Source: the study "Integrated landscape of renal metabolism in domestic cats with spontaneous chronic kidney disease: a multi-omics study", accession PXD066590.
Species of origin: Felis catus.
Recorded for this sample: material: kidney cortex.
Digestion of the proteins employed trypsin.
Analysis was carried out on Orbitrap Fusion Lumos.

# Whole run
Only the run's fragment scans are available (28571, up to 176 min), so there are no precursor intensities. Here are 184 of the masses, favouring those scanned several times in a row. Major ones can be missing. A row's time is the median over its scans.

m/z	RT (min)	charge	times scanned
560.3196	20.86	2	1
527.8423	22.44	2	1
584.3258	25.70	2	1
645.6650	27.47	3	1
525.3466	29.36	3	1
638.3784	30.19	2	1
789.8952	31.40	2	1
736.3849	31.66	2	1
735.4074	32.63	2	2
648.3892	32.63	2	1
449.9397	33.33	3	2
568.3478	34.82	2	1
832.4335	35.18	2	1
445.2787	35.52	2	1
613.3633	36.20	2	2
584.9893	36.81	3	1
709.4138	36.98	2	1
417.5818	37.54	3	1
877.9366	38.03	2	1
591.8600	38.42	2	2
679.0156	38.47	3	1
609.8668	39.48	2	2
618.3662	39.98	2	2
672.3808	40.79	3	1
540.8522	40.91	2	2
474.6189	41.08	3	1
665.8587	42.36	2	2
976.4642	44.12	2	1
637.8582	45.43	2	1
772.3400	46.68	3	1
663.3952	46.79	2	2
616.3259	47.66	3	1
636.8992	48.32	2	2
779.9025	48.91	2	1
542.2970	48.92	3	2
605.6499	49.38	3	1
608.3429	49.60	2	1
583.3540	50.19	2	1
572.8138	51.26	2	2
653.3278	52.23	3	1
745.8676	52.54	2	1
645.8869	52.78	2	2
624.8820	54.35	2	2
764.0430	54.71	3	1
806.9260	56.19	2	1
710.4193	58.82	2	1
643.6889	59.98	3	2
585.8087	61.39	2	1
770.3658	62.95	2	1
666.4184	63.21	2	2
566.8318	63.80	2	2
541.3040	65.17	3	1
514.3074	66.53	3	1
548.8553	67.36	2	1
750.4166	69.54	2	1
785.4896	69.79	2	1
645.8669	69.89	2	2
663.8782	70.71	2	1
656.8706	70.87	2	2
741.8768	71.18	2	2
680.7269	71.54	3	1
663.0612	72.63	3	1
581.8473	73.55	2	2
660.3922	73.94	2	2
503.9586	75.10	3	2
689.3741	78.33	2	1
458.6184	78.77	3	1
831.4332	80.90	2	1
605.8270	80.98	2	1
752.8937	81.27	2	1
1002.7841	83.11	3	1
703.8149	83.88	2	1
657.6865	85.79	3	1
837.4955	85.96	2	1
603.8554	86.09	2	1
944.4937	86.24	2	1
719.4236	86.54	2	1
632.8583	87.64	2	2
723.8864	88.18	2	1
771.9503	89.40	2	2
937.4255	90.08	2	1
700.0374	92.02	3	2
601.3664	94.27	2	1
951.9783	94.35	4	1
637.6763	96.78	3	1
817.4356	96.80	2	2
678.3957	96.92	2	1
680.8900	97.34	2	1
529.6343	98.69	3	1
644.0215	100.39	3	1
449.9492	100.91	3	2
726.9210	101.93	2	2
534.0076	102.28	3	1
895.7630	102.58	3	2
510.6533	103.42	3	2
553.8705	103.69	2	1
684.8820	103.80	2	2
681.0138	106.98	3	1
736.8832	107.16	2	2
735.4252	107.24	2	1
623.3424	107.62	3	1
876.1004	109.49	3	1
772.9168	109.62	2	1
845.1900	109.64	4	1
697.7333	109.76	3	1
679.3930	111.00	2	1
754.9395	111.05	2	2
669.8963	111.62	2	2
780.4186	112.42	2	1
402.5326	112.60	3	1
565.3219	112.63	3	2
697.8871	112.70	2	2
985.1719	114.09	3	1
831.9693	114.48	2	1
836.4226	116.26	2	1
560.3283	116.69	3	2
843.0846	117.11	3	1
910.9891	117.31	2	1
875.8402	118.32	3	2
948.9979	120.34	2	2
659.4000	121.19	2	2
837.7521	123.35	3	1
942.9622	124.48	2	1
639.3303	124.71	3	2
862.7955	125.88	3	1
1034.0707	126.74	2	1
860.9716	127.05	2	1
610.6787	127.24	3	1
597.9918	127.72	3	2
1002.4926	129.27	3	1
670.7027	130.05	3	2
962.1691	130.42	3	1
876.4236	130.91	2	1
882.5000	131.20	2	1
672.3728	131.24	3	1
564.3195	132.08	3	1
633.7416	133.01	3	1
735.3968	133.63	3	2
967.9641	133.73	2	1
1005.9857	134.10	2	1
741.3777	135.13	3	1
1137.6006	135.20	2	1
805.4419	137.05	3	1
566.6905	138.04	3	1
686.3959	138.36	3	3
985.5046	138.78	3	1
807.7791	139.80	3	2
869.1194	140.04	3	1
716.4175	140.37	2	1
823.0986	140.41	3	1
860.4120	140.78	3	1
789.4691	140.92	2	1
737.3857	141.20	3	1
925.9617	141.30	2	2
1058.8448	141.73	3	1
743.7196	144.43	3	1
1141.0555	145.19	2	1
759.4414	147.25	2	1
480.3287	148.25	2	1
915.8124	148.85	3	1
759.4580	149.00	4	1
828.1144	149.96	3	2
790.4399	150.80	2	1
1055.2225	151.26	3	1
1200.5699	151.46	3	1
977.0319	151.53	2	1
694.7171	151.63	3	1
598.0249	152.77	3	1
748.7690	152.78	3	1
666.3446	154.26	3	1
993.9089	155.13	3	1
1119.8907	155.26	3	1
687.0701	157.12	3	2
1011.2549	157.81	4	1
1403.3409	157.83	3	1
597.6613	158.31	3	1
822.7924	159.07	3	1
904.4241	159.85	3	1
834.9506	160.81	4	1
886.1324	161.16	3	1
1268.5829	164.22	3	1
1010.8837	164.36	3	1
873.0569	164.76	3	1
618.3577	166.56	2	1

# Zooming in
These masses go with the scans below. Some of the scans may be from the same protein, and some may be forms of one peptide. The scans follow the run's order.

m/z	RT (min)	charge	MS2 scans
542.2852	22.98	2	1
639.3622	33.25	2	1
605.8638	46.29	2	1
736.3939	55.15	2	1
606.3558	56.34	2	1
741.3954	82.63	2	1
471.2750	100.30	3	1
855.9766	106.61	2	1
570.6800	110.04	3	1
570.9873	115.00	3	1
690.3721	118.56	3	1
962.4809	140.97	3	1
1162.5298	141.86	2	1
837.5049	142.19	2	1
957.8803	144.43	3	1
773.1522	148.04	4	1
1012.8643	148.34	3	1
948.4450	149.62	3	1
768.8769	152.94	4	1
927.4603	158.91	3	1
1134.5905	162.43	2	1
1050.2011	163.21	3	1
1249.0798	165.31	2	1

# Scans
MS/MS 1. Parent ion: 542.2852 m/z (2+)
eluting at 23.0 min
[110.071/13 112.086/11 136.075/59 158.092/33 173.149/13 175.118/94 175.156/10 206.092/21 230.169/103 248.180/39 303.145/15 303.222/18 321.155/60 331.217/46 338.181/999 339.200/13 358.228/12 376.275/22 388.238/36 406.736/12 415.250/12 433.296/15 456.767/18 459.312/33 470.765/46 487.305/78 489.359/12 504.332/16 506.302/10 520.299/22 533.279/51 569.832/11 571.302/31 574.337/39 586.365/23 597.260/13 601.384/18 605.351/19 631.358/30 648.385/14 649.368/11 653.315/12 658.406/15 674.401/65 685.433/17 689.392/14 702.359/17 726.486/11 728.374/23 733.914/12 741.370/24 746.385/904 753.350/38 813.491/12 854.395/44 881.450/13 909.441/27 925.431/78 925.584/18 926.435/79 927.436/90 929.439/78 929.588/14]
Call: [TMT6plex]-TGVSGDYR
Match confidence: very strong
Alternative assignments: none found
Protein: N-ribosyldihydronicotinamide:quinone dehydrogenase 2 (NQO2, A0ABI7XSZ0)
Ions assigned: 338.181: y2+, 746.385: b6+, 230.169: cleaved tag, 175.118: y1+, 487.305: b3+, 321.155: y2-NH3+, 136.075: imm(Y), 533.279: parent-H2O++, 331.217: b1+, 574.337: b4+, 753.350: y7+, 388.238: b2+, 158.092: y1-NH3+, 459.312: a3+, 631.358: b5+, 909.441: b7+, 728.374: b6-H2O+, 303.222: a1+, 881.450: a7+, 597.260: y5+, 112.086: imm(R-NH3)

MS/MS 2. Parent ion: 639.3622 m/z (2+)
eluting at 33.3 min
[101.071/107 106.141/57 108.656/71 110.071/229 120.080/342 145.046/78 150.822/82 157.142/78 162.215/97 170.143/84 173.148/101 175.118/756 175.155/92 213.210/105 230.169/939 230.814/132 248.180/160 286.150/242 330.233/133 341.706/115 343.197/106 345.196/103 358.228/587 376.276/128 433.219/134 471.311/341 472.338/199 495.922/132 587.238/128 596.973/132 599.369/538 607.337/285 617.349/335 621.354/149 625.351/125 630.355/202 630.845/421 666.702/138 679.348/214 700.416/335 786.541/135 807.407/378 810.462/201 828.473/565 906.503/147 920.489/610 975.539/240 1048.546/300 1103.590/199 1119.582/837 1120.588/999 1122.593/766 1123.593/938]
Call: [TMT6plex]-QLQTQFQR
Match confidence: very strong
Alternative assignments: none found
Protein: UDP-glucose glycoprotein glucosyltransferase 1 (UGGT1, A0ABI7YAP5)
Ions assigned: 230.169: cleaved tag, 175.118: y1+, 920.489: y7+, 358.228: b1+, 828.473: b5+, 599.369: b3+, 630.845: parent-NH3++, 807.407: y6+, 120.080: imm(F), 471.311: b2+, 700.416: b4+, 286.150: y2-NH3+, 975.539: b6+, 679.348: y5+, 630.355: parent-H2O++, 810.462: b5-H2O+, 1103.590: b7+, 433.219: y3-NH3+, 330.233: a1+, 101.071: imm(Q), 343.197: int. LQT

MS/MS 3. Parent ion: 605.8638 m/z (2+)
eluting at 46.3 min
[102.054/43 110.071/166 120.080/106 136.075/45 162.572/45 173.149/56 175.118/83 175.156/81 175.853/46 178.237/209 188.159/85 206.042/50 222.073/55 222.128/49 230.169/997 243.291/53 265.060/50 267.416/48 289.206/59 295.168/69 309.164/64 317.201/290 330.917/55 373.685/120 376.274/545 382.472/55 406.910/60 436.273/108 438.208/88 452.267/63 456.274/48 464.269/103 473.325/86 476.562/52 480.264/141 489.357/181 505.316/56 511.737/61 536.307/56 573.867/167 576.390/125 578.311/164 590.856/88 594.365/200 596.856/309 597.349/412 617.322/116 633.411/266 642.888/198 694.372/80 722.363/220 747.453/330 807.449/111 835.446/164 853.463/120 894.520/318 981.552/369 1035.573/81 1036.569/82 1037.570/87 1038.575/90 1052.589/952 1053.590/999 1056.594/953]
Call: [TMT6plex]-SFNGSLK[TMT6plex]
Match confidence: very strong
Alternative assignments: none found
Protein: N-ribosyldihydronicotinamide:quinone dehydrogenase 2 (NQO2, A0ABI7XSZ0)
Ions assigned: 230.169: cleaved tag, 376.274: y1+, 597.349: parent-NH3++, 747.453: y5+, 894.520: y6+, 596.856: parent-H2O++, 317.201: b1+, 633.411: y4+, 722.363: b5+, 489.357: y2+, 578.311: b3+, 835.446: b6+, 576.390: y3+, 617.322: b4-H2O+, 807.449: a6+, 436.273: a2+, 120.080: imm(F), 464.269: b2+, 694.372: a5+, 289.206: a1+

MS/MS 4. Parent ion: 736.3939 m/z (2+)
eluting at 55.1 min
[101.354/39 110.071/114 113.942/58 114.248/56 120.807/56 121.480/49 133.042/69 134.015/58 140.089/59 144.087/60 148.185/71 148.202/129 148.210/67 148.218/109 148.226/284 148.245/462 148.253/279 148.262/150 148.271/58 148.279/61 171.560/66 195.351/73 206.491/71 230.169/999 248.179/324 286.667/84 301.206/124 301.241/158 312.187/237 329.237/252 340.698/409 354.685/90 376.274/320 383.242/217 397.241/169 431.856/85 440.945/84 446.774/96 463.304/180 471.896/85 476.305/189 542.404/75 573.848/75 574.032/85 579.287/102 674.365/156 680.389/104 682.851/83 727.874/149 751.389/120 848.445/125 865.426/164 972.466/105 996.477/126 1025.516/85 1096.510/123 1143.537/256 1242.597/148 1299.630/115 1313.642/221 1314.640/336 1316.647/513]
Call: [TMT6plex]-VFMNC[Carbamidomethyl]QSK[TMT6plex]
Match confidence: very strong
Alternative assignments: none found
Protein: UDP-glucose glycoprotein glucosyltransferase 1 (UGGT1, A0ABI7YAP5)
Ions assigned: 230.169: cleaved tag, 376.274: y1+, 1143.537: y7+, 329.237: b1+, 476.305: b2+, 463.304: y2+, 865.426: y5+, 301.241: a1+, 727.874: parent-NH3++, 996.477: y6+, 1096.510: b7+, 751.389: y4+, 133.042: imm(C(cam))

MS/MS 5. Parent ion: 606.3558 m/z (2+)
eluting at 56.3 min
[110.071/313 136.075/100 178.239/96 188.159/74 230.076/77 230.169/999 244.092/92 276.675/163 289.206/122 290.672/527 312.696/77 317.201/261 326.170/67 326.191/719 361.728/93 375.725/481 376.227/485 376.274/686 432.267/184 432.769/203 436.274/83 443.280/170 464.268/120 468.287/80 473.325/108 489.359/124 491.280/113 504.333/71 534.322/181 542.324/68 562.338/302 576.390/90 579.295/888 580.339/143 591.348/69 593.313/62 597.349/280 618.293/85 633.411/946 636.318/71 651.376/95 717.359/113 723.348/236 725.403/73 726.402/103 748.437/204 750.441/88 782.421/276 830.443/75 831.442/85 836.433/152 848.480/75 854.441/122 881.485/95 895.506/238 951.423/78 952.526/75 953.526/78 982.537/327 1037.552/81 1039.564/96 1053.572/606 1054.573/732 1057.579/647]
Against scan 3, this peptide measures about 0.98 Da heavier. Recurring here: scan 3's b1+, b2+, y1+, y2+, y3+ and y4+. Shifted by that mass: that scan's b3+ to 579.295, b5+ to 723.348, b6+ to 836.433, y5+ to 748.437, y6+ to 895.506.
Call: [TMT6plex]-SFN[Deamidated]GSLK[TMT6plex]
Match confidence: very strong
Alternative assignments: none found
Protein: N-ribosyldihydronicotinamide:quinone dehydrogenase 2 (NQO2, A0ABI7XSZ0)
Ions assigned: 230.169: cleaved tag, 633.411: y4+, 579.295: b3+, 376.274: y1+, 597.349: parent-H2O++, 317.201: b1+, 895.506: y6+, 723.348: b5+, 748.437: y5+, 836.433: b6+, 489.359: y2+, 289.206: a1+, 464.268: b2+, 576.390: y3+, 436.274: a2+, 636.318: b4+

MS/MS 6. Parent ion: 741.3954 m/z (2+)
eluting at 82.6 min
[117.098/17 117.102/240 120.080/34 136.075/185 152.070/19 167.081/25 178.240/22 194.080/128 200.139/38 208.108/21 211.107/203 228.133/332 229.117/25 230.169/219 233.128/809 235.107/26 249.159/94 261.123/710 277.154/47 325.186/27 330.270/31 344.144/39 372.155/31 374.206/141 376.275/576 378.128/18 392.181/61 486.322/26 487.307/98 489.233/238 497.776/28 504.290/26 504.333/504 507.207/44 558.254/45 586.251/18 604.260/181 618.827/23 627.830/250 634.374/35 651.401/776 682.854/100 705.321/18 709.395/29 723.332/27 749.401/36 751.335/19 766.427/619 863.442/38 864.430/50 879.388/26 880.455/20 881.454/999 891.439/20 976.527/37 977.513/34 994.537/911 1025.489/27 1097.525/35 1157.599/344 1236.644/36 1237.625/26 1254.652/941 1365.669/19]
Call: VQPYLDDFQK[TMT6plex]
Match confidence: very strong
Alternative assignments: none found
Protein: Apolipoprotein A-I (APOA1, A0ABI7YH13)
Ions assigned: 881.454: y5+, 1254.652: y8+, 994.537: y6+, 233.128: int. PY-CO, 651.401: y3+, 261.123: int. PY, 766.427: y4+, 376.275: y1+, 504.333: y2+, 1157.599: y7+, 228.133: b2+, 627.830: y8++, 489.233: int. PYLD, 230.169: cleaved tag, 211.107: b2-NH3+, 136.075: imm(Y), 604.260: int. PYLDD, 374.206: int. PYL, 682.854: y9-H2O++, 487.307: y2-NH3+, 249.159: int. YL-CO, 392.181: int. YLD, 864.430: y5-NH3+, 277.154: int. YL, 507.207: int. YLDD, 344.144: int. LDD, 863.442: y5-H2O+, 200.139: a2+, 976.527: y6-H2O+, 1236.644: y8-H2O+, 749.401: y4-NH3+, 634.374: y3-NH3+, 977.513: y6-NH3+, 120.080: imm(F), 497.776: y6++, 325.186: b3+, 1237.625: y8-NH3+, 486.322: y2-H2O+, 229.117: int. LD, 618.827: y8-H2O++, 378.128: int. DDF

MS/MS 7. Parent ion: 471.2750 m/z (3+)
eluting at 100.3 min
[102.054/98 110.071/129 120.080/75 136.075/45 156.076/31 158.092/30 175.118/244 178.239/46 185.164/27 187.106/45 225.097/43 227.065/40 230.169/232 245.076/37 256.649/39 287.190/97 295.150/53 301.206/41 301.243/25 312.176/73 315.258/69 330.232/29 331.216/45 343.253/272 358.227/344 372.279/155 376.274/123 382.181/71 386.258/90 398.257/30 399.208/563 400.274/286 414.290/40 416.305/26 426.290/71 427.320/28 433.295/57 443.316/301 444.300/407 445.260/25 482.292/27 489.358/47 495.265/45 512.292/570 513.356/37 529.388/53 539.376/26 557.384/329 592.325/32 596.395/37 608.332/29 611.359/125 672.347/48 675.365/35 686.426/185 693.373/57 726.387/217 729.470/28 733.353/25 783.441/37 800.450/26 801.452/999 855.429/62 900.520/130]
Call: [TMT6plex]-ITLEDVISHR
Match confidence: very strong
Alternative assignments: none found
Protein: IQ motif containing GTPase activating protein 2 (IQGAP2, A0ABI7Z515)
Ions assigned: 801.452: b5+, 512.292: y4+, 399.208: y3+, 444.300: b2+, 557.384: b3+, 343.253: b1+, 175.118: y1+, 230.169: cleaved tag, 726.387: y6+, 686.426: b4+, 900.520: b6+, 110.071: imm(H), 611.359: y5+, 102.054: imm(E), 312.176: y2+, 382.181: y3-NH3+, 426.290: b2-H2O+, 315.258: a1+, 855.429: y7+, 295.150: y2-NH3+, 529.388: a3+, 495.265: y4-NH3+, 225.097: int. SH, 227.065: int. ED-H2O, 256.649: y4++, 245.076: int. ED, 783.441: b5-H2O+, 158.092: y1-NH3+, 416.305: a2+, 539.376: b3-H2O+

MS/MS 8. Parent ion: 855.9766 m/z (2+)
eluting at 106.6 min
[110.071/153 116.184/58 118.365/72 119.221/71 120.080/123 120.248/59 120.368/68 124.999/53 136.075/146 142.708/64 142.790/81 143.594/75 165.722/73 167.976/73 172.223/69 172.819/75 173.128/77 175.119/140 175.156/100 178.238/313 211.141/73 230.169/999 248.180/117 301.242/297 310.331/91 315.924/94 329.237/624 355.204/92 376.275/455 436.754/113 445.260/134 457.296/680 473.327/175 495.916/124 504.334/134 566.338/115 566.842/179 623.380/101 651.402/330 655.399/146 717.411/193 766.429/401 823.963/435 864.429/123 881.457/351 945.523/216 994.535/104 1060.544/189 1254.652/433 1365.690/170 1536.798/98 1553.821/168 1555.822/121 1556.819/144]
Relative to scan 6, this peptide measures about 229.16 Da heavier. The peaks in common include that scan's y1+, y2+, y3+, y4+, y5+, y6+ and y8+. Moved by the same mass: scan 6's b2+ to 457.296.
Call: [TMT6plex]-VQPYLDDFQK[TMT6plex]
Match confidence: very strong
Alternative assignments: none found
Protein: Apolipoprotein A-I (APOA1, A0ABI7YH13)
Ions assigned: 230.169: cleaved tag, 457.296: b2+, 329.237: b1+, 376.275: y1+, 1254.652: y8+, 766.429: y4+, 881.457: y5+, 651.402: y3+, 301.242: a1+, 945.523: b6+, 717.411: b4+, 1060.544: b7+, 1365.690: y9-NH3+, 136.075: imm(Y), 504.334: y2+, 864.429: y5-NH3+, 120.080: imm(F), 994.535: y6+

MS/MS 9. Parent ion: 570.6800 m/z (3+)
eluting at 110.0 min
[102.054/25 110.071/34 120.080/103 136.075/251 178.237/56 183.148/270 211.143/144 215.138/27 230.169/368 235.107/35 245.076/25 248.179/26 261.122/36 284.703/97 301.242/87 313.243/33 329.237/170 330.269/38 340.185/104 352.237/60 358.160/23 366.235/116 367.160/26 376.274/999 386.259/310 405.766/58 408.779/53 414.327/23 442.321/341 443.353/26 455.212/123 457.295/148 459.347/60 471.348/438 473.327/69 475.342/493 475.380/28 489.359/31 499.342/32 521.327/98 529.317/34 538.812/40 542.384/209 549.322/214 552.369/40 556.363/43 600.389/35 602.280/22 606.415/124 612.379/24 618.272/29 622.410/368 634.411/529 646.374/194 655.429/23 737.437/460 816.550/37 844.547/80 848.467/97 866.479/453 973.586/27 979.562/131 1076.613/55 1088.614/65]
Call: no peptide assigned

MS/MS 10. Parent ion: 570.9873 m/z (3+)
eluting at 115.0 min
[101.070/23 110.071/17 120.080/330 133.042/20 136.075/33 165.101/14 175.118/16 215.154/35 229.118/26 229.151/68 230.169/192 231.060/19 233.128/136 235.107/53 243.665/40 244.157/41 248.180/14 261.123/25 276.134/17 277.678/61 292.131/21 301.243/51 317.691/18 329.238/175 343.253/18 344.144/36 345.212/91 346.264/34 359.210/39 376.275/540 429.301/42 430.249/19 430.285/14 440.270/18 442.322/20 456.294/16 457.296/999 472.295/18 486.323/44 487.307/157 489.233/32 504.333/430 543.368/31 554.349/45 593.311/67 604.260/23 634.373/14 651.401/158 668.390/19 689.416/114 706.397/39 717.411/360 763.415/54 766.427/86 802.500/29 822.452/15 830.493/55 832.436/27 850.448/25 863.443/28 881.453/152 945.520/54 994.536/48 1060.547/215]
Same neutral mass as scan 8, in a different charge state, but 8 min later. The peaks in common include scan 8's b6+, b7+, y1+, y2+, y3+, y4+, y5+ and y6+.
Call: [TMT6plex]-VQPYLDDFQK[TMT6plex]
Match confidence: very strong
Alternative assignments: none found
Protein: Apolipoprotein A-I (APOA1, A0ABI7YH13)
Ions assigned: 457.296: b2+, 376.275: y1+, 504.333: y2+, 717.411: b4+, 120.080: imm(F), 1060.547: b7+, 230.169: cleaved tag, 329.238: b1+, 651.401: y3+, 487.307: y2-NH3+, 881.453: y5+, 233.128: int. PY-CO, 689.416: a4+, 766.427: y4+, 830.493: b5+, 945.520: b6+, 301.243: a1+, 994.536: y6+, 554.349: b3+, 486.323: y2-H2O+, 429.301: a2+, 244.157: y2-NH3++, 344.144: int. LDD, 136.075: imm(Y), 489.233: int. PYLD, 802.500: a5+, 863.443: y5-H2O+, 229.118: int. LD, 261.123: int. PY, 604.260: int. PYLDD, 101.070: imm(Q), 231.060: int. DD, 440.270: b2-NH3+, 317.691: y3-NH3++, 276.134: int. FQ, 634.373: y3-NH3+

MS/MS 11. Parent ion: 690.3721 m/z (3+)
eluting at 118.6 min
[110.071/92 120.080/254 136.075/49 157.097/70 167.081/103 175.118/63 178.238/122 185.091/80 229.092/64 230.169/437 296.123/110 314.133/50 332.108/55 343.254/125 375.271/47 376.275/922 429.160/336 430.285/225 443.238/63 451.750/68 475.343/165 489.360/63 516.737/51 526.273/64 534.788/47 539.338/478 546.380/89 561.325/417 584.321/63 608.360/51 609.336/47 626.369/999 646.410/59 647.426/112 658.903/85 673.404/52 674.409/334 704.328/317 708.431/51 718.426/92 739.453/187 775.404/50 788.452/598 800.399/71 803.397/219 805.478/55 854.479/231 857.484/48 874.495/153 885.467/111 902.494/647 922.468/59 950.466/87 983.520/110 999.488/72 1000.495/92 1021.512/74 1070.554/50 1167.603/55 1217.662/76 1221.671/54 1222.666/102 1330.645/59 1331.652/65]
Call: [TMT6plex]-ISMINNPSEDISYK[TMT6plex]
Match confidence: very strong
Alternative assignments: none found
Protein: UDP-glucose glycoprotein glucosyltransferase 1 (UGGT1, A0ABI7YAP5)
Ions assigned: 626.369: y3+, 376.275: y1+, 902.494: b6+, 788.452: b5+, 539.338: y2+, 230.169: cleaved tag, 561.325: b3+, 429.160: int. PSED, 674.409: b4+, 854.479: y5+, 430.285: b2+, 739.453: y4+, 874.495: a6+, 343.254: b1+, 885.467: b6-NH3+, 983.520: y6+, 296.123: int. PSE-H2O, 167.081: int. PS-H2O, 185.091: int. PS, 157.097: int. PS-CO, 1331.652: b10+ isotope, 229.092: int. NN, 1330.645: b10+, 646.410: a4+, 1167.603: y8+, 332.108: int. SED, 608.360: y3-H2O+, 1070.554: y7+, 314.133: int. PSE, 136.075: imm(Y)

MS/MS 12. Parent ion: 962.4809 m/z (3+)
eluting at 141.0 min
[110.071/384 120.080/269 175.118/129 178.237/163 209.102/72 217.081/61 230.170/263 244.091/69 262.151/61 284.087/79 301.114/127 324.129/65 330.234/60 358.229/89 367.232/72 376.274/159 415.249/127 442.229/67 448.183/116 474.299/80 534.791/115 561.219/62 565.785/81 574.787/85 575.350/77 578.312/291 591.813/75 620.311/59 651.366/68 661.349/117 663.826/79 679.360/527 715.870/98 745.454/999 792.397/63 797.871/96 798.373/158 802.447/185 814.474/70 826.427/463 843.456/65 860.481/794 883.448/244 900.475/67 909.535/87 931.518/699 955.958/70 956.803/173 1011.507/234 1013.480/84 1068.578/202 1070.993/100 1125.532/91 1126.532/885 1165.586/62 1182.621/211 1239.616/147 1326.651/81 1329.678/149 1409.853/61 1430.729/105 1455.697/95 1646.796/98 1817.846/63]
Call: [TMT6plex]-GAGYTFGQDISETFNHAN[Deamidated]GLTLVSR
Match confidence: very strong
Alternative assignments: none found
Protein: Serine/threonine-protein phosphatase (PPP2CA, A0ABI7Y092)
Ions assigned: 745.454: y7+, 1126.532: b9+, 860.481: y8+, 931.518: y9+, 679.360: b5+, 826.427: b6+, 110.071: imm(H), 578.312: b4+, 120.080: imm(F), 230.170: cleaved tag, 883.448: b7+, 1011.507: b8+, 1182.621: y11+, 1068.578: y10+, 956.803: parent-NH3+++, 1329.678: y12+, 1239.616: b10+, 175.118: y1+, 301.114: int. GQD, 415.249: b3+, 661.349: b5-H2O+, 448.183: int. FGQD, 534.791: y10++, 1430.729: y13+, 1070.993: b18++, 715.870: y13++, 1646.796: y15+, 1455.697: b12+, 358.229: b2+, 1013.480: b17++, 1326.651: b11+, 474.299: y4+, 575.350: y5+, 591.813: y11++, 209.102: int. HA, 244.091: int. QD, 651.366: a5+, 324.129: int. HAN[Deamidated], 843.456: y8-NH3+, 1817.846: b15+, 1165.586: y11-NH3+, 262.151: y2+, 217.081: int. SE, 330.234: a2+

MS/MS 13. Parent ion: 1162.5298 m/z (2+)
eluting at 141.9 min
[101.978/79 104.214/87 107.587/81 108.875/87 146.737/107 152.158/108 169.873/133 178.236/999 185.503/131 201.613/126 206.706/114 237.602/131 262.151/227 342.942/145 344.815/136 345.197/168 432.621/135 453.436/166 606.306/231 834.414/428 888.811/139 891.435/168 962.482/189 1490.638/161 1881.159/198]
Call: [TMT6plex]-DFNLDGAPYGYTPFC[Carbamidomethyl]DSR
Match confidence: strong
Alternative assignments: none found
Protein: UDP-glucose glycoprotein glucosyltransferase 1 (UGGT1, A0ABI7YAP5)
Ions assigned: 834.414: b5+, 606.306: b3+, 262.151: y2+, 962.482: b7+, 345.197: b1+, 891.435: b6+, 1490.638: y13+

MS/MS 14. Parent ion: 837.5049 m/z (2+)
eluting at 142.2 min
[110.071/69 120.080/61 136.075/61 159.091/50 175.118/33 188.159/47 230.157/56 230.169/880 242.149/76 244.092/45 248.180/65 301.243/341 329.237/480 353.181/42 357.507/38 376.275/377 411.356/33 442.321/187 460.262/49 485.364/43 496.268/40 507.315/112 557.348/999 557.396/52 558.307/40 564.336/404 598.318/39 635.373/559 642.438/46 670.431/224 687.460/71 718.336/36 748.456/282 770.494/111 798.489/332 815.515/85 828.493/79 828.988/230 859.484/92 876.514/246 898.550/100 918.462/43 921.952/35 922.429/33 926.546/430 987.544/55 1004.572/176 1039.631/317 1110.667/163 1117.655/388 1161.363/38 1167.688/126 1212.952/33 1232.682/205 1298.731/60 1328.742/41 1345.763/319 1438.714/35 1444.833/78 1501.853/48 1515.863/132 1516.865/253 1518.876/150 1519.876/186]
Call: [TMT6plex]-VLDLQQIAGMK[TMT6plex]
Match confidence: very strong
Alternative assignments: none found
Protein: 26S proteasome non-ATPase regulatory subunit 13 (PSMD13, A0ABI7W4U7)
Ions assigned: 557.348: b3+, 230.169: cleaved tag, 635.373: y4+, 329.237: b1+, 926.546: b6+, 564.336: y3+, 1117.655: y8+, 376.275: y1+, 301.243: a1+, 798.489: b5+, 1345.763: y10+, 1039.631: b7+, 748.456: y5+, 876.514: y6+, 828.988: parent-NH3++, 670.431: b4+, 1232.682: y9+, 442.321: b2+, 1004.572: y7+, 1110.667: b8+, 1167.688: b9+, 507.315: y2+, 770.494: a5+, 898.550: a6+, 859.484: y6-NH3+, 828.493: parent-H2O++, 242.149: int. LQ, 1298.731: b10+, 987.544: y7-NH3+, 642.438: a4+, 1328.742: y10-NH3+

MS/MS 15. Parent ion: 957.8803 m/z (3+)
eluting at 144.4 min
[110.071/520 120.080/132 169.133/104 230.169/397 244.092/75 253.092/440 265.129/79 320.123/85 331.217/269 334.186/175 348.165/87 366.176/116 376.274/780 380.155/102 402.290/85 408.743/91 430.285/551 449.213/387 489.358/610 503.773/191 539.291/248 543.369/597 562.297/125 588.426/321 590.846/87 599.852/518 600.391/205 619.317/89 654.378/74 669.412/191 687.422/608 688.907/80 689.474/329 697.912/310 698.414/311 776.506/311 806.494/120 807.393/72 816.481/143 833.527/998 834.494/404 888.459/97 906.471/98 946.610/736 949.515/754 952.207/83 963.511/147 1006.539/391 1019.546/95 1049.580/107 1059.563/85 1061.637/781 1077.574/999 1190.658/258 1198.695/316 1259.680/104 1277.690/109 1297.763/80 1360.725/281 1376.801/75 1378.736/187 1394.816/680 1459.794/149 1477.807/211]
Call: [TMT6plex]-TVIGSFN[Deamidated]GALSTVPVHDLGSTVIK[TMT6plex]
Match confidence: very strong
Alternative assignments: none found
Protein: Acetyl-CoA acetyltransferase 2 (HMGCLL1, A0ABI7Z4M2)
Ions assigned: 1077.574: b9+, 833.527: y6+, 1061.637: y8+, 376.274: y1+, 949.515: b7+, 946.610: y7+, 1394.816: y11+, 489.358: y2+, 687.422: b5+, 543.369: b3+, 430.285: b2+, 110.071: imm(H), 599.852: y9++, 253.092: int. HD, 834.494: b6+, 230.169: cleaved tag, 1006.539: b8+, 449.213: int. PVHD, 689.474: y4+, 588.426: y3+, 1198.695: y9+, 698.414: y11++ isotope, 776.506: y5+, 697.912: y11++, 1360.725: b12-H2O+, 331.217: b1+, 1190.658: b10+, 1477.807: b13+, 600.391: b4+, 669.412: b5-H2O+, 1378.736: b12+, 334.186: int. PVH, 1459.794: b13-H2O+, 963.511: b17++, 816.481: b6-H2O+, 120.080: imm(F), 562.297: int. PVHDL, 806.494: a6+, 366.176: int. HDL, 1277.690: b11+, 1049.580: a9+, 1259.680: b11-H2O+, 619.317: int. PVHDLG, 590.846: y9-H2O++, 320.123: int. FN[Deamidated]G, 402.290: a2+, 1059.563: b9-H2O+, 952.207: parent-NH3+++, 1297.763: y10+, 688.907: y11-H2O++, 244.092: int. N[Deamidated]GA, 1376.801: y11-H2O+

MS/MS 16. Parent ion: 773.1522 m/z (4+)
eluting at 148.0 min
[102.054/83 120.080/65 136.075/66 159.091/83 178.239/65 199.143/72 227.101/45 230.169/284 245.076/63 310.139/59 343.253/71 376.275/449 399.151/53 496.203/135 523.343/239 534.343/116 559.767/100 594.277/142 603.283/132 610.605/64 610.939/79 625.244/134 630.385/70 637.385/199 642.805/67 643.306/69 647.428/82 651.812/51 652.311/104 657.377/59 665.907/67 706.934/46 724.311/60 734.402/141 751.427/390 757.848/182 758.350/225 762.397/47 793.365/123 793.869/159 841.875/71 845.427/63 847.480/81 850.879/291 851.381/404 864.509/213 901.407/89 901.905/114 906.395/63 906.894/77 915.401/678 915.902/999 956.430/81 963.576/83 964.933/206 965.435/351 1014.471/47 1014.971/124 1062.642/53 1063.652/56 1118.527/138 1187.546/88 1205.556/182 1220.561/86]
Call: [TMT6plex]-IYSHDGTDSPPDADEVVVVLNNFK[TMT6plex]
Match confidence: very strong
Alternative assignments: none found
Protein: UDP-glucose glycoprotein glucosyltransferase 1 (UGGT1, A0ABI7YAP5)
Ions assigned: 915.902: b15++ isotope, 915.401: b15++, 376.275: y1+, 851.381: b14++ isotope, 751.427: y4+, 965.435: b16++ isotope, 850.879: b14++, 230.169: cleaved tag, 523.343: y2+, 758.350: b12++ isotope, 864.509: y5+, 964.933: b16++, 637.385: y3+, 757.848: b12++, 1205.556: b9+, 793.869: b13++ isotope, 594.277: b9-H2O++, 734.402: y4-NH3+, 1118.527: b8+, 496.203: int. PPDAD, 625.244: int. PPDADE, 603.283: b9++, 793.365: b13++, 559.767: b8++, 1187.546: b9-H2O+, 963.576: y6+, 102.054: imm(E), 847.480: y5-NH3+, 906.894: b15-H2O++ isotope, 199.143: int. VV, 841.875: b14-H2O++, 343.253: b1+, 643.306: b10-H2O++ isotope, 642.805: b10-H2O++, 136.075: imm(Y), 120.080: imm(F), 906.395: b15-H2O++, 245.076: int. DE, 845.427: b5+, 310.139: int. PPD, 1063.652: y7+ isotope, 1062.642: y7+, 399.151: int. PDAD, 651.812: b10++, 1014.471: b17++

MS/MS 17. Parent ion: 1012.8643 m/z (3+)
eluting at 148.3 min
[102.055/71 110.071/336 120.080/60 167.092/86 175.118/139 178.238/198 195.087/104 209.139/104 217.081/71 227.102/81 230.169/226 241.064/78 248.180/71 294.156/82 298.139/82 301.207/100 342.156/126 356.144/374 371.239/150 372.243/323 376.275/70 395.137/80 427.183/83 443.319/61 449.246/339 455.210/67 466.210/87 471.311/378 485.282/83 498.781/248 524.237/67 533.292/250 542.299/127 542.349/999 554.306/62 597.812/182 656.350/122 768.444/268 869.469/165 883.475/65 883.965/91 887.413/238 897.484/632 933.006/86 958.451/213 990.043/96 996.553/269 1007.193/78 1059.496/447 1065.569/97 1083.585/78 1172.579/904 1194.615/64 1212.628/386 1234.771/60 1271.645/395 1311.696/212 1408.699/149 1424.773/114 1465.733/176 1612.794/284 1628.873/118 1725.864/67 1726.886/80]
Call: [TMT6plex]-AAVAPEEVSEVIFGHVLTAGC[Carbamidomethyl]GQNPVR
Match confidence: very strong
Alternative assignments: none found
Protein: Acetyl-CoA acetyltransferase 2 (HMGCLL1, A0ABI7Z4M2)
Ions assigned: 542.349: b4+, 1172.579: y11+, 897.484: b7+, 1059.496: y10+, 1271.645: y12+, 1212.628: b10+, 471.311: b3+, 356.144: int. PEE, 110.071: imm(H), 372.243: b2+, 1612.794: y15+, 996.553: b8+, 768.444: b6+, 887.413: y8+, 230.169: cleaved tag, 958.451: y9+, 1311.696: b11+, 1465.733: y14+, 371.239: y3+, 1408.699: y13+, 175.118: y1+, 342.156: int. FGH, 1628.873: b14+, 1424.773: b12+, 195.087: int. GH, 301.207: b1+, 1065.569: b9-H2O+, 167.092: int. GH-CO, 933.006: b16++, 485.282: y4+, 427.183: int. APEE, 294.156: int. GHV, 298.139: int. APE, 227.102: int. PE, 1083.585: b9+, 1007.193: parent-NH3+++, 217.081: int. SE, 102.055: imm(E), 455.210: int. PEEV, 883.475: b15++, 1194.615: b10-H2O+, 443.319: a3+, 120.080: imm(F)

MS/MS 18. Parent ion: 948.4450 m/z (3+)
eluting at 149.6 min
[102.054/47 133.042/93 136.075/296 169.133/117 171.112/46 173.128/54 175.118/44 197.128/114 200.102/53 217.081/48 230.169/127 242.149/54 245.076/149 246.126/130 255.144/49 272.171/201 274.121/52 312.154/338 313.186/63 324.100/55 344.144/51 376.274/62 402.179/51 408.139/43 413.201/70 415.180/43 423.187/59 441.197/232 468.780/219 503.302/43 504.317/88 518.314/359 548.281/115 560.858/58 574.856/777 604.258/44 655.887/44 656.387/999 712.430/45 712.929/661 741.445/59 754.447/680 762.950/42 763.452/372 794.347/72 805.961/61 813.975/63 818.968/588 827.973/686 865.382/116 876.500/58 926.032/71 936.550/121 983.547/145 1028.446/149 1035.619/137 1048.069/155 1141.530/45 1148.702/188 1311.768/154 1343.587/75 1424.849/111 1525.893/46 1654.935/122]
Call: VAVDELGAQGC[Carbamidomethyl]TVTVSDLYAMDFEPR
Match confidence: strong
Alternative assignments: none found
Protein: N-ribosyldihydronicotinamide:quinone dehydrogenase 2 (NQO2, A0ABI7XSZ0)
Ions assigned: 136.075: imm(Y), 272.171: y2+, 1028.446: y8+, 865.382: y7+, 548.281: y4+, 133.042: imm(C(cam)), 1343.587: y11+, 794.347: y6+, 255.144: y2-NH3+, 102.054: imm(E), 171.112: b2+, 1141.530: y9+, 175.118: y1+

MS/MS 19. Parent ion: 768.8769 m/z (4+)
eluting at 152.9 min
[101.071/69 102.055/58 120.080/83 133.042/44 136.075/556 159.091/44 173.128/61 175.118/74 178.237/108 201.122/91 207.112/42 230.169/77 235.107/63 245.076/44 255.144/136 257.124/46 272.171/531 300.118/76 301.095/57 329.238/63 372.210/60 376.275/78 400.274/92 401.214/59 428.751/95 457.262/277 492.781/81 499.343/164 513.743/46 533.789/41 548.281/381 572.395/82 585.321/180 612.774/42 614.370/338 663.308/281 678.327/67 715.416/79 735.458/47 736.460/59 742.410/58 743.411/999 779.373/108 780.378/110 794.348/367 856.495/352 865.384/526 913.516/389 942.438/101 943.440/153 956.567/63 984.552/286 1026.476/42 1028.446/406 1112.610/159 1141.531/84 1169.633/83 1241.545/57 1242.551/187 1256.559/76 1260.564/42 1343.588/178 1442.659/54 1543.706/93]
Relative to scan 18, this peptide measures about 229.17 Da heavier. Shared peaks include that scan's y1+, y2+, y4+, y6+, y7+, y8+, y9+ and y11+. Shifted by that mass: that scan's b2+ to 400.274.
Call: [TMT6plex]-VAVDELGAQGC[Carbamidomethyl]TVTVSDLYAMDFEPR
Match confidence: very strong
Alternative assignments: none found
Protein: N-ribosyldihydronicotinamide:quinone dehydrogenase 2 (NQO2, A0ABI7XSZ0)
Ions assigned: 743.411: b5+, 136.075: imm(Y), 272.171: y2+, 865.384: y7+, 1028.446: y8+, 913.516: b7+, 548.281: y4+, 794.348: y6+, 856.495: b6+, 614.370: b4+, 984.552: b8+, 663.308: y5+, 1343.588: y11+, 499.343: b3+, 1112.610: b9+, 255.144: y2-NH3+, 1543.706: y13+, 400.274: b2+, 201.122: int. TV, 1141.531: y9+, 1169.633: b10+, 120.080: imm(F), 715.416: a5+, 230.169: cleaved tag, 1256.559: y10+, 175.118: y1+, 101.071: imm(Q), 235.107: int. YA, 329.238: b1+, 173.128: int. TV-CO, 401.214: y3+, 102.055: imm(E), 1442.659: y12+, 257.124: int. GAQ, 133.042: imm(C(cam)), 245.076: int. DE, 207.112: int. YA-CO

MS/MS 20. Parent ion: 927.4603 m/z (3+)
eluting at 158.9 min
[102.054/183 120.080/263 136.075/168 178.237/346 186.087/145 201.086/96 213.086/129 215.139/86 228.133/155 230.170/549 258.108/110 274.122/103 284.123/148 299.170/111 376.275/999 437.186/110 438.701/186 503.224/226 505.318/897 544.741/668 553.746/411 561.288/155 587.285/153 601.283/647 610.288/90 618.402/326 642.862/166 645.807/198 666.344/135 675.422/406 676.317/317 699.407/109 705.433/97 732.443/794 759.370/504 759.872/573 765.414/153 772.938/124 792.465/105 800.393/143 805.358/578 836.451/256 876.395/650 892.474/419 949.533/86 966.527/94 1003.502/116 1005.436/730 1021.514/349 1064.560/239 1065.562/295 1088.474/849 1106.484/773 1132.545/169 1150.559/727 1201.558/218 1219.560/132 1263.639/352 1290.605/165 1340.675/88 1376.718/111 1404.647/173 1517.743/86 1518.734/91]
Call: [TMT6plex]-MAEDEAETIANLIEEC[Carbamidomethyl]GGLEK[TMT6plex]
Match confidence: very strong
Alternative assignments: none found
Protein: Importin subunit alpha (KPNA4, A0ABI7WUW3)
Ions assigned: 376.275: y1+, 505.318: y2+, 1088.474: b8-H2O+, 732.443: y5+, 1106.484: b8+, 1005.436: b7+, 1150.559: y8+, 876.395: b6+, 805.358: b5+, 230.170: cleaved tag, 892.474: y6+, 675.422: y4+, 1263.639: y9+, 1021.514: y7+, 618.402: y3+, 676.317: b4+, 1201.558: b9-H2O+, 102.054: imm(E), 1404.647: b11+, 1132.545: y8-H2O+, 1290.605: b10+, 228.133: int. NL, 561.288: b3+, 186.087: int. AN, 1219.560: b9+, 1003.502: y7-H2O+, 299.170: int. IAN, 1376.718: y10+, 201.086: int. AE, 1518.734: b12+ isotope, 1517.743: b12+, 215.139: int. TI

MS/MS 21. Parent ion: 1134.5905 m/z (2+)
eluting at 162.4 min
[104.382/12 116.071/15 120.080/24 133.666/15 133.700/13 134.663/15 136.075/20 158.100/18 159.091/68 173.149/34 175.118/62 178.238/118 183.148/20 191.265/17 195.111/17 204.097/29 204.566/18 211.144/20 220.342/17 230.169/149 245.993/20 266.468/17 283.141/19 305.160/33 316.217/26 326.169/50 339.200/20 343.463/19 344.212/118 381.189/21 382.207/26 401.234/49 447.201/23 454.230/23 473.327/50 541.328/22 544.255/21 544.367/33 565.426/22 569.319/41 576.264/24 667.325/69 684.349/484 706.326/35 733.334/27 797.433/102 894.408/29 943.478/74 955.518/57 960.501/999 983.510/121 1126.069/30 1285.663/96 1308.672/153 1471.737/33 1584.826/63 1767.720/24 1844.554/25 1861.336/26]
Call: [TMT6plex]-NGPADIWPLDPLNGAWFR
Match confidence: strong
Alternative assignments: none found
Protein: N-acylethanolamine-hydrolyzing acid amidase (NAAA, A0ABI7X3P4)
Ions assigned: 960.501: y8+, 684.349: b5+, 1308.672: b10+, 230.169: cleaved tag, 983.510: b7+, 344.212: b1+, 797.433: b6+, 1285.663: y11+, 943.478: y8-NH3+, 667.325: b5-NH3+, 159.091: imm(W), 1584.826: y13+, 175.118: y1+, 955.518: a7+, 326.169: int. PLD, 401.234: b2+, 569.319: b4+, 1471.737: y12+, 305.160: y2-NH3+, 1126.069: parent-NH3++, 733.334: y6-NH3+, 382.207: int. PLNG, 316.217: a1+, 120.080: imm(F), 541.328: a4+, 183.148: int. PL-CO, 211.144: int. PL

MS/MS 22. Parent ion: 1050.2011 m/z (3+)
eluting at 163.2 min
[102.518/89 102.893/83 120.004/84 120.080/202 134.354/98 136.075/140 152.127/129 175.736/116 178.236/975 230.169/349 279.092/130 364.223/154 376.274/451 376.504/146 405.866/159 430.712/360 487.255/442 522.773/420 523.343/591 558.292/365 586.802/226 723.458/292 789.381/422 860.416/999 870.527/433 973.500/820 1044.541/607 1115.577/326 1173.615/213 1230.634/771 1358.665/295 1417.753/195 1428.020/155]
Call: [TMT6plex]-EETAEALAAGADIGGFSVGGMDFSLFK[TMT6plex]
Match confidence: strong
Alternative assignments: none found
Protein: UDP-glucose glycoprotein glucosyltransferase 1 (UGGT1, A0ABI7YAP5)
Ions assigned: 860.416: b6+, 973.500: b7+, 1230.634: y9+, 1044.541: b8+, 523.343: y2+, 376.274: y1+, 870.527: y5+, 789.381: b5+, 230.169: cleaved tag, 1115.577: b9+, 1358.665: b12+, 723.458: y4+, 1173.615: y8+, 120.080: imm(F)

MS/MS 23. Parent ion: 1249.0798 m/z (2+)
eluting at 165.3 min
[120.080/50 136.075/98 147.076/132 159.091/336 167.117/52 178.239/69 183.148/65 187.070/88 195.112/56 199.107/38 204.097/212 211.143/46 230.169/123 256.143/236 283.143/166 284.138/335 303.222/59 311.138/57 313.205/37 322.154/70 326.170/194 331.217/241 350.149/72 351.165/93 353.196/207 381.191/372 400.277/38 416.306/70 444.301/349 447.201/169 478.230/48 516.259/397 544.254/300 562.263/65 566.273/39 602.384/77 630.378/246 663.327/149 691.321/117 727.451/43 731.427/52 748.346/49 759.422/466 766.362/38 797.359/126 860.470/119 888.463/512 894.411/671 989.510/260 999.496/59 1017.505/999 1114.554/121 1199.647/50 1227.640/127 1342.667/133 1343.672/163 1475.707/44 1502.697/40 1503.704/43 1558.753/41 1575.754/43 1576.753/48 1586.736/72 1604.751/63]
Call: [TMT6plex]-TIWEEEPIDC[Carbamidomethyl]TPPWYFGQ
Match confidence: very strong
Alternative assignments: none found
Protein: N-ribosyldihydronicotinamide:quinone dehydrogenase 2 (NQO2, A0ABI7XSZ0)
Ions assigned: 1017.505: b6+, 894.411: y7+, 888.463: b5+, 759.422: b4+, 381.191: int. PPW, 444.301: b2+, 159.091: imm(W), 284.138: int. PW, 544.254: int. PPWY, 989.510: a6+, 630.378: b3+, 331.217: b1+, 256.143: int. PW-CO, 204.097: y2+, 326.170: int. PID, 447.201: int. PWY, 283.143: int. YF-CO, 1343.672: b9+ isotope, 1342.667: b9+, 147.076: y1+, 1227.640: b8+, 797.359: y6+, 230.169: cleaved tag, 1114.554: b7+, 860.470: a5+, 691.321: int. PPWYF, 136.075: imm(Y), 351.165: y3+, 187.070: y2-NH3+, 602.384: a3+, 350.149: int. WY, 322.154: int. WY-CO, 416.306: a2+, 183.148: int. PI-CO, 999.496: b6-H2O+, 303.222: a1+, 311.138: int. YF, 195.112: int. PP, 167.117: int. PP-CO, 731.427: a4+, 120.080: imm(F), 1199.647: a8+, 748.346: int. PPWYFG, 211.143: int. PI, 1503.704: b10+ isotope, 1502.697: b10+, 199.107: int. TP

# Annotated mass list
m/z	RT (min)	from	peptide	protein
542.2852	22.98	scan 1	[TMT6plex]-TGVSGDYR	NQO2
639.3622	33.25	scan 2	[TMT6plex]-QLQTQFQR	UGGT1
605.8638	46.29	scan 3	[TMT6plex]-SFNGSLK[TMT6plex]	NQO2
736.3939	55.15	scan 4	[TMT6plex]-VFMNC[Carbamidomethyl]QSK[TMT6plex]	UGGT1
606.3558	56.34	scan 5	[TMT6plex]-SFN[Deamidated]GSLK[TMT6plex]	NQO2
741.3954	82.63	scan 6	VQPYLDDFQK[TMT6plex]	APOA1
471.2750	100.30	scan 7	[TMT6plex]-ITLEDVISHR	IQGAP2
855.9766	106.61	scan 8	[TMT6plex]-VQPYLDDFQK[TMT6plex]	APOA1
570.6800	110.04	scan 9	unknown	-
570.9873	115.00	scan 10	[TMT6plex]-VQPYLDDFQK[TMT6plex]	APOA1
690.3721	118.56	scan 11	[TMT6plex]-ISMINNPSEDISYK[TMT6plex]	UGGT1
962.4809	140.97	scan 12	[TMT6plex]-GAGYTFGQDISETFNHAN[Deamidated]GLTLVSR	PPP2CA
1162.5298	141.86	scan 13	[TMT6plex]-DFNLDGAPYGYTPFC[Carbamidomethyl]DSR	UGGT1
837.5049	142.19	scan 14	[TMT6plex]-VLDLQQIAGMK[TMT6plex]	PSMD13
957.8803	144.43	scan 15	[TMT6plex]-TVIGSFN[Deamidated]GALSTVPVHDLGSTVIK[TMT6plex]	HMGCLL1
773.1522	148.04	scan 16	[TMT6plex]-IYSHDGTDSPPDADEVVVVLNNFK[TMT6plex]	UGGT1
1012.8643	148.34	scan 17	[TMT6plex]-AAVAPEEVSEVIFGHVLTAGC[Carbamidomethyl]GQNPVR	HMGCLL1
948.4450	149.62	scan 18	VAVDELGAQGC[Carbamidomethyl]TVTVSDLYAMDFEPR	NQO2
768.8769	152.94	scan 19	[TMT6plex]-VAVDELGAQGC[Carbamidomethyl]TVTVSDLYAMDFEPR	NQO2
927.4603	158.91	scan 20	[TMT6plex]-MAEDEAETIANLIEEC[Carbamidomethyl]GGLEK[TMT6plex]	KPNA4
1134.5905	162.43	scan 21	[TMT6plex]-NGPADIWPLDPLNGAWFR	NAAA
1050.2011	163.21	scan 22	[TMT6plex]-EETAEALAAGADIGGFSVGGMDFSLFK[TMT6plex]	UGGT1
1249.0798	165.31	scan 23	[TMT6plex]-TIWEEEPIDC[Carbamidomethyl]TPPWYFGQ	NQO2

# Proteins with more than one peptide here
- Scans 1, 3, 5, 18, 19 and 23: 4 peptides of N-ribosyldihydronicotinamide:quinone dehydrogenase 2 (NQO2, A0ABI7XSZ0). These scans cover residues 17-23, 25-50, 159-166 and 214-231 of its 231 residues.
- Scans 2, 4, 11, 13, 16 and 22: 6 peptides of UDP-glucose glycoprotein glucosyltransferase 1 (UGGT1, A0ABI7YAP5). These scans cover residues 793-806, 836-862, 1020-1027, 1178-1201, 1373-1390 and 1523-1530 of its 1556 residues.
- Scans 15 and 17: 2 peptides of Acetyl-CoA acetyltransferase 2 (HMGCLL1, A0ABI7Z4M2). These scans cover residues 135-158 and 164-190 of its 516 residues.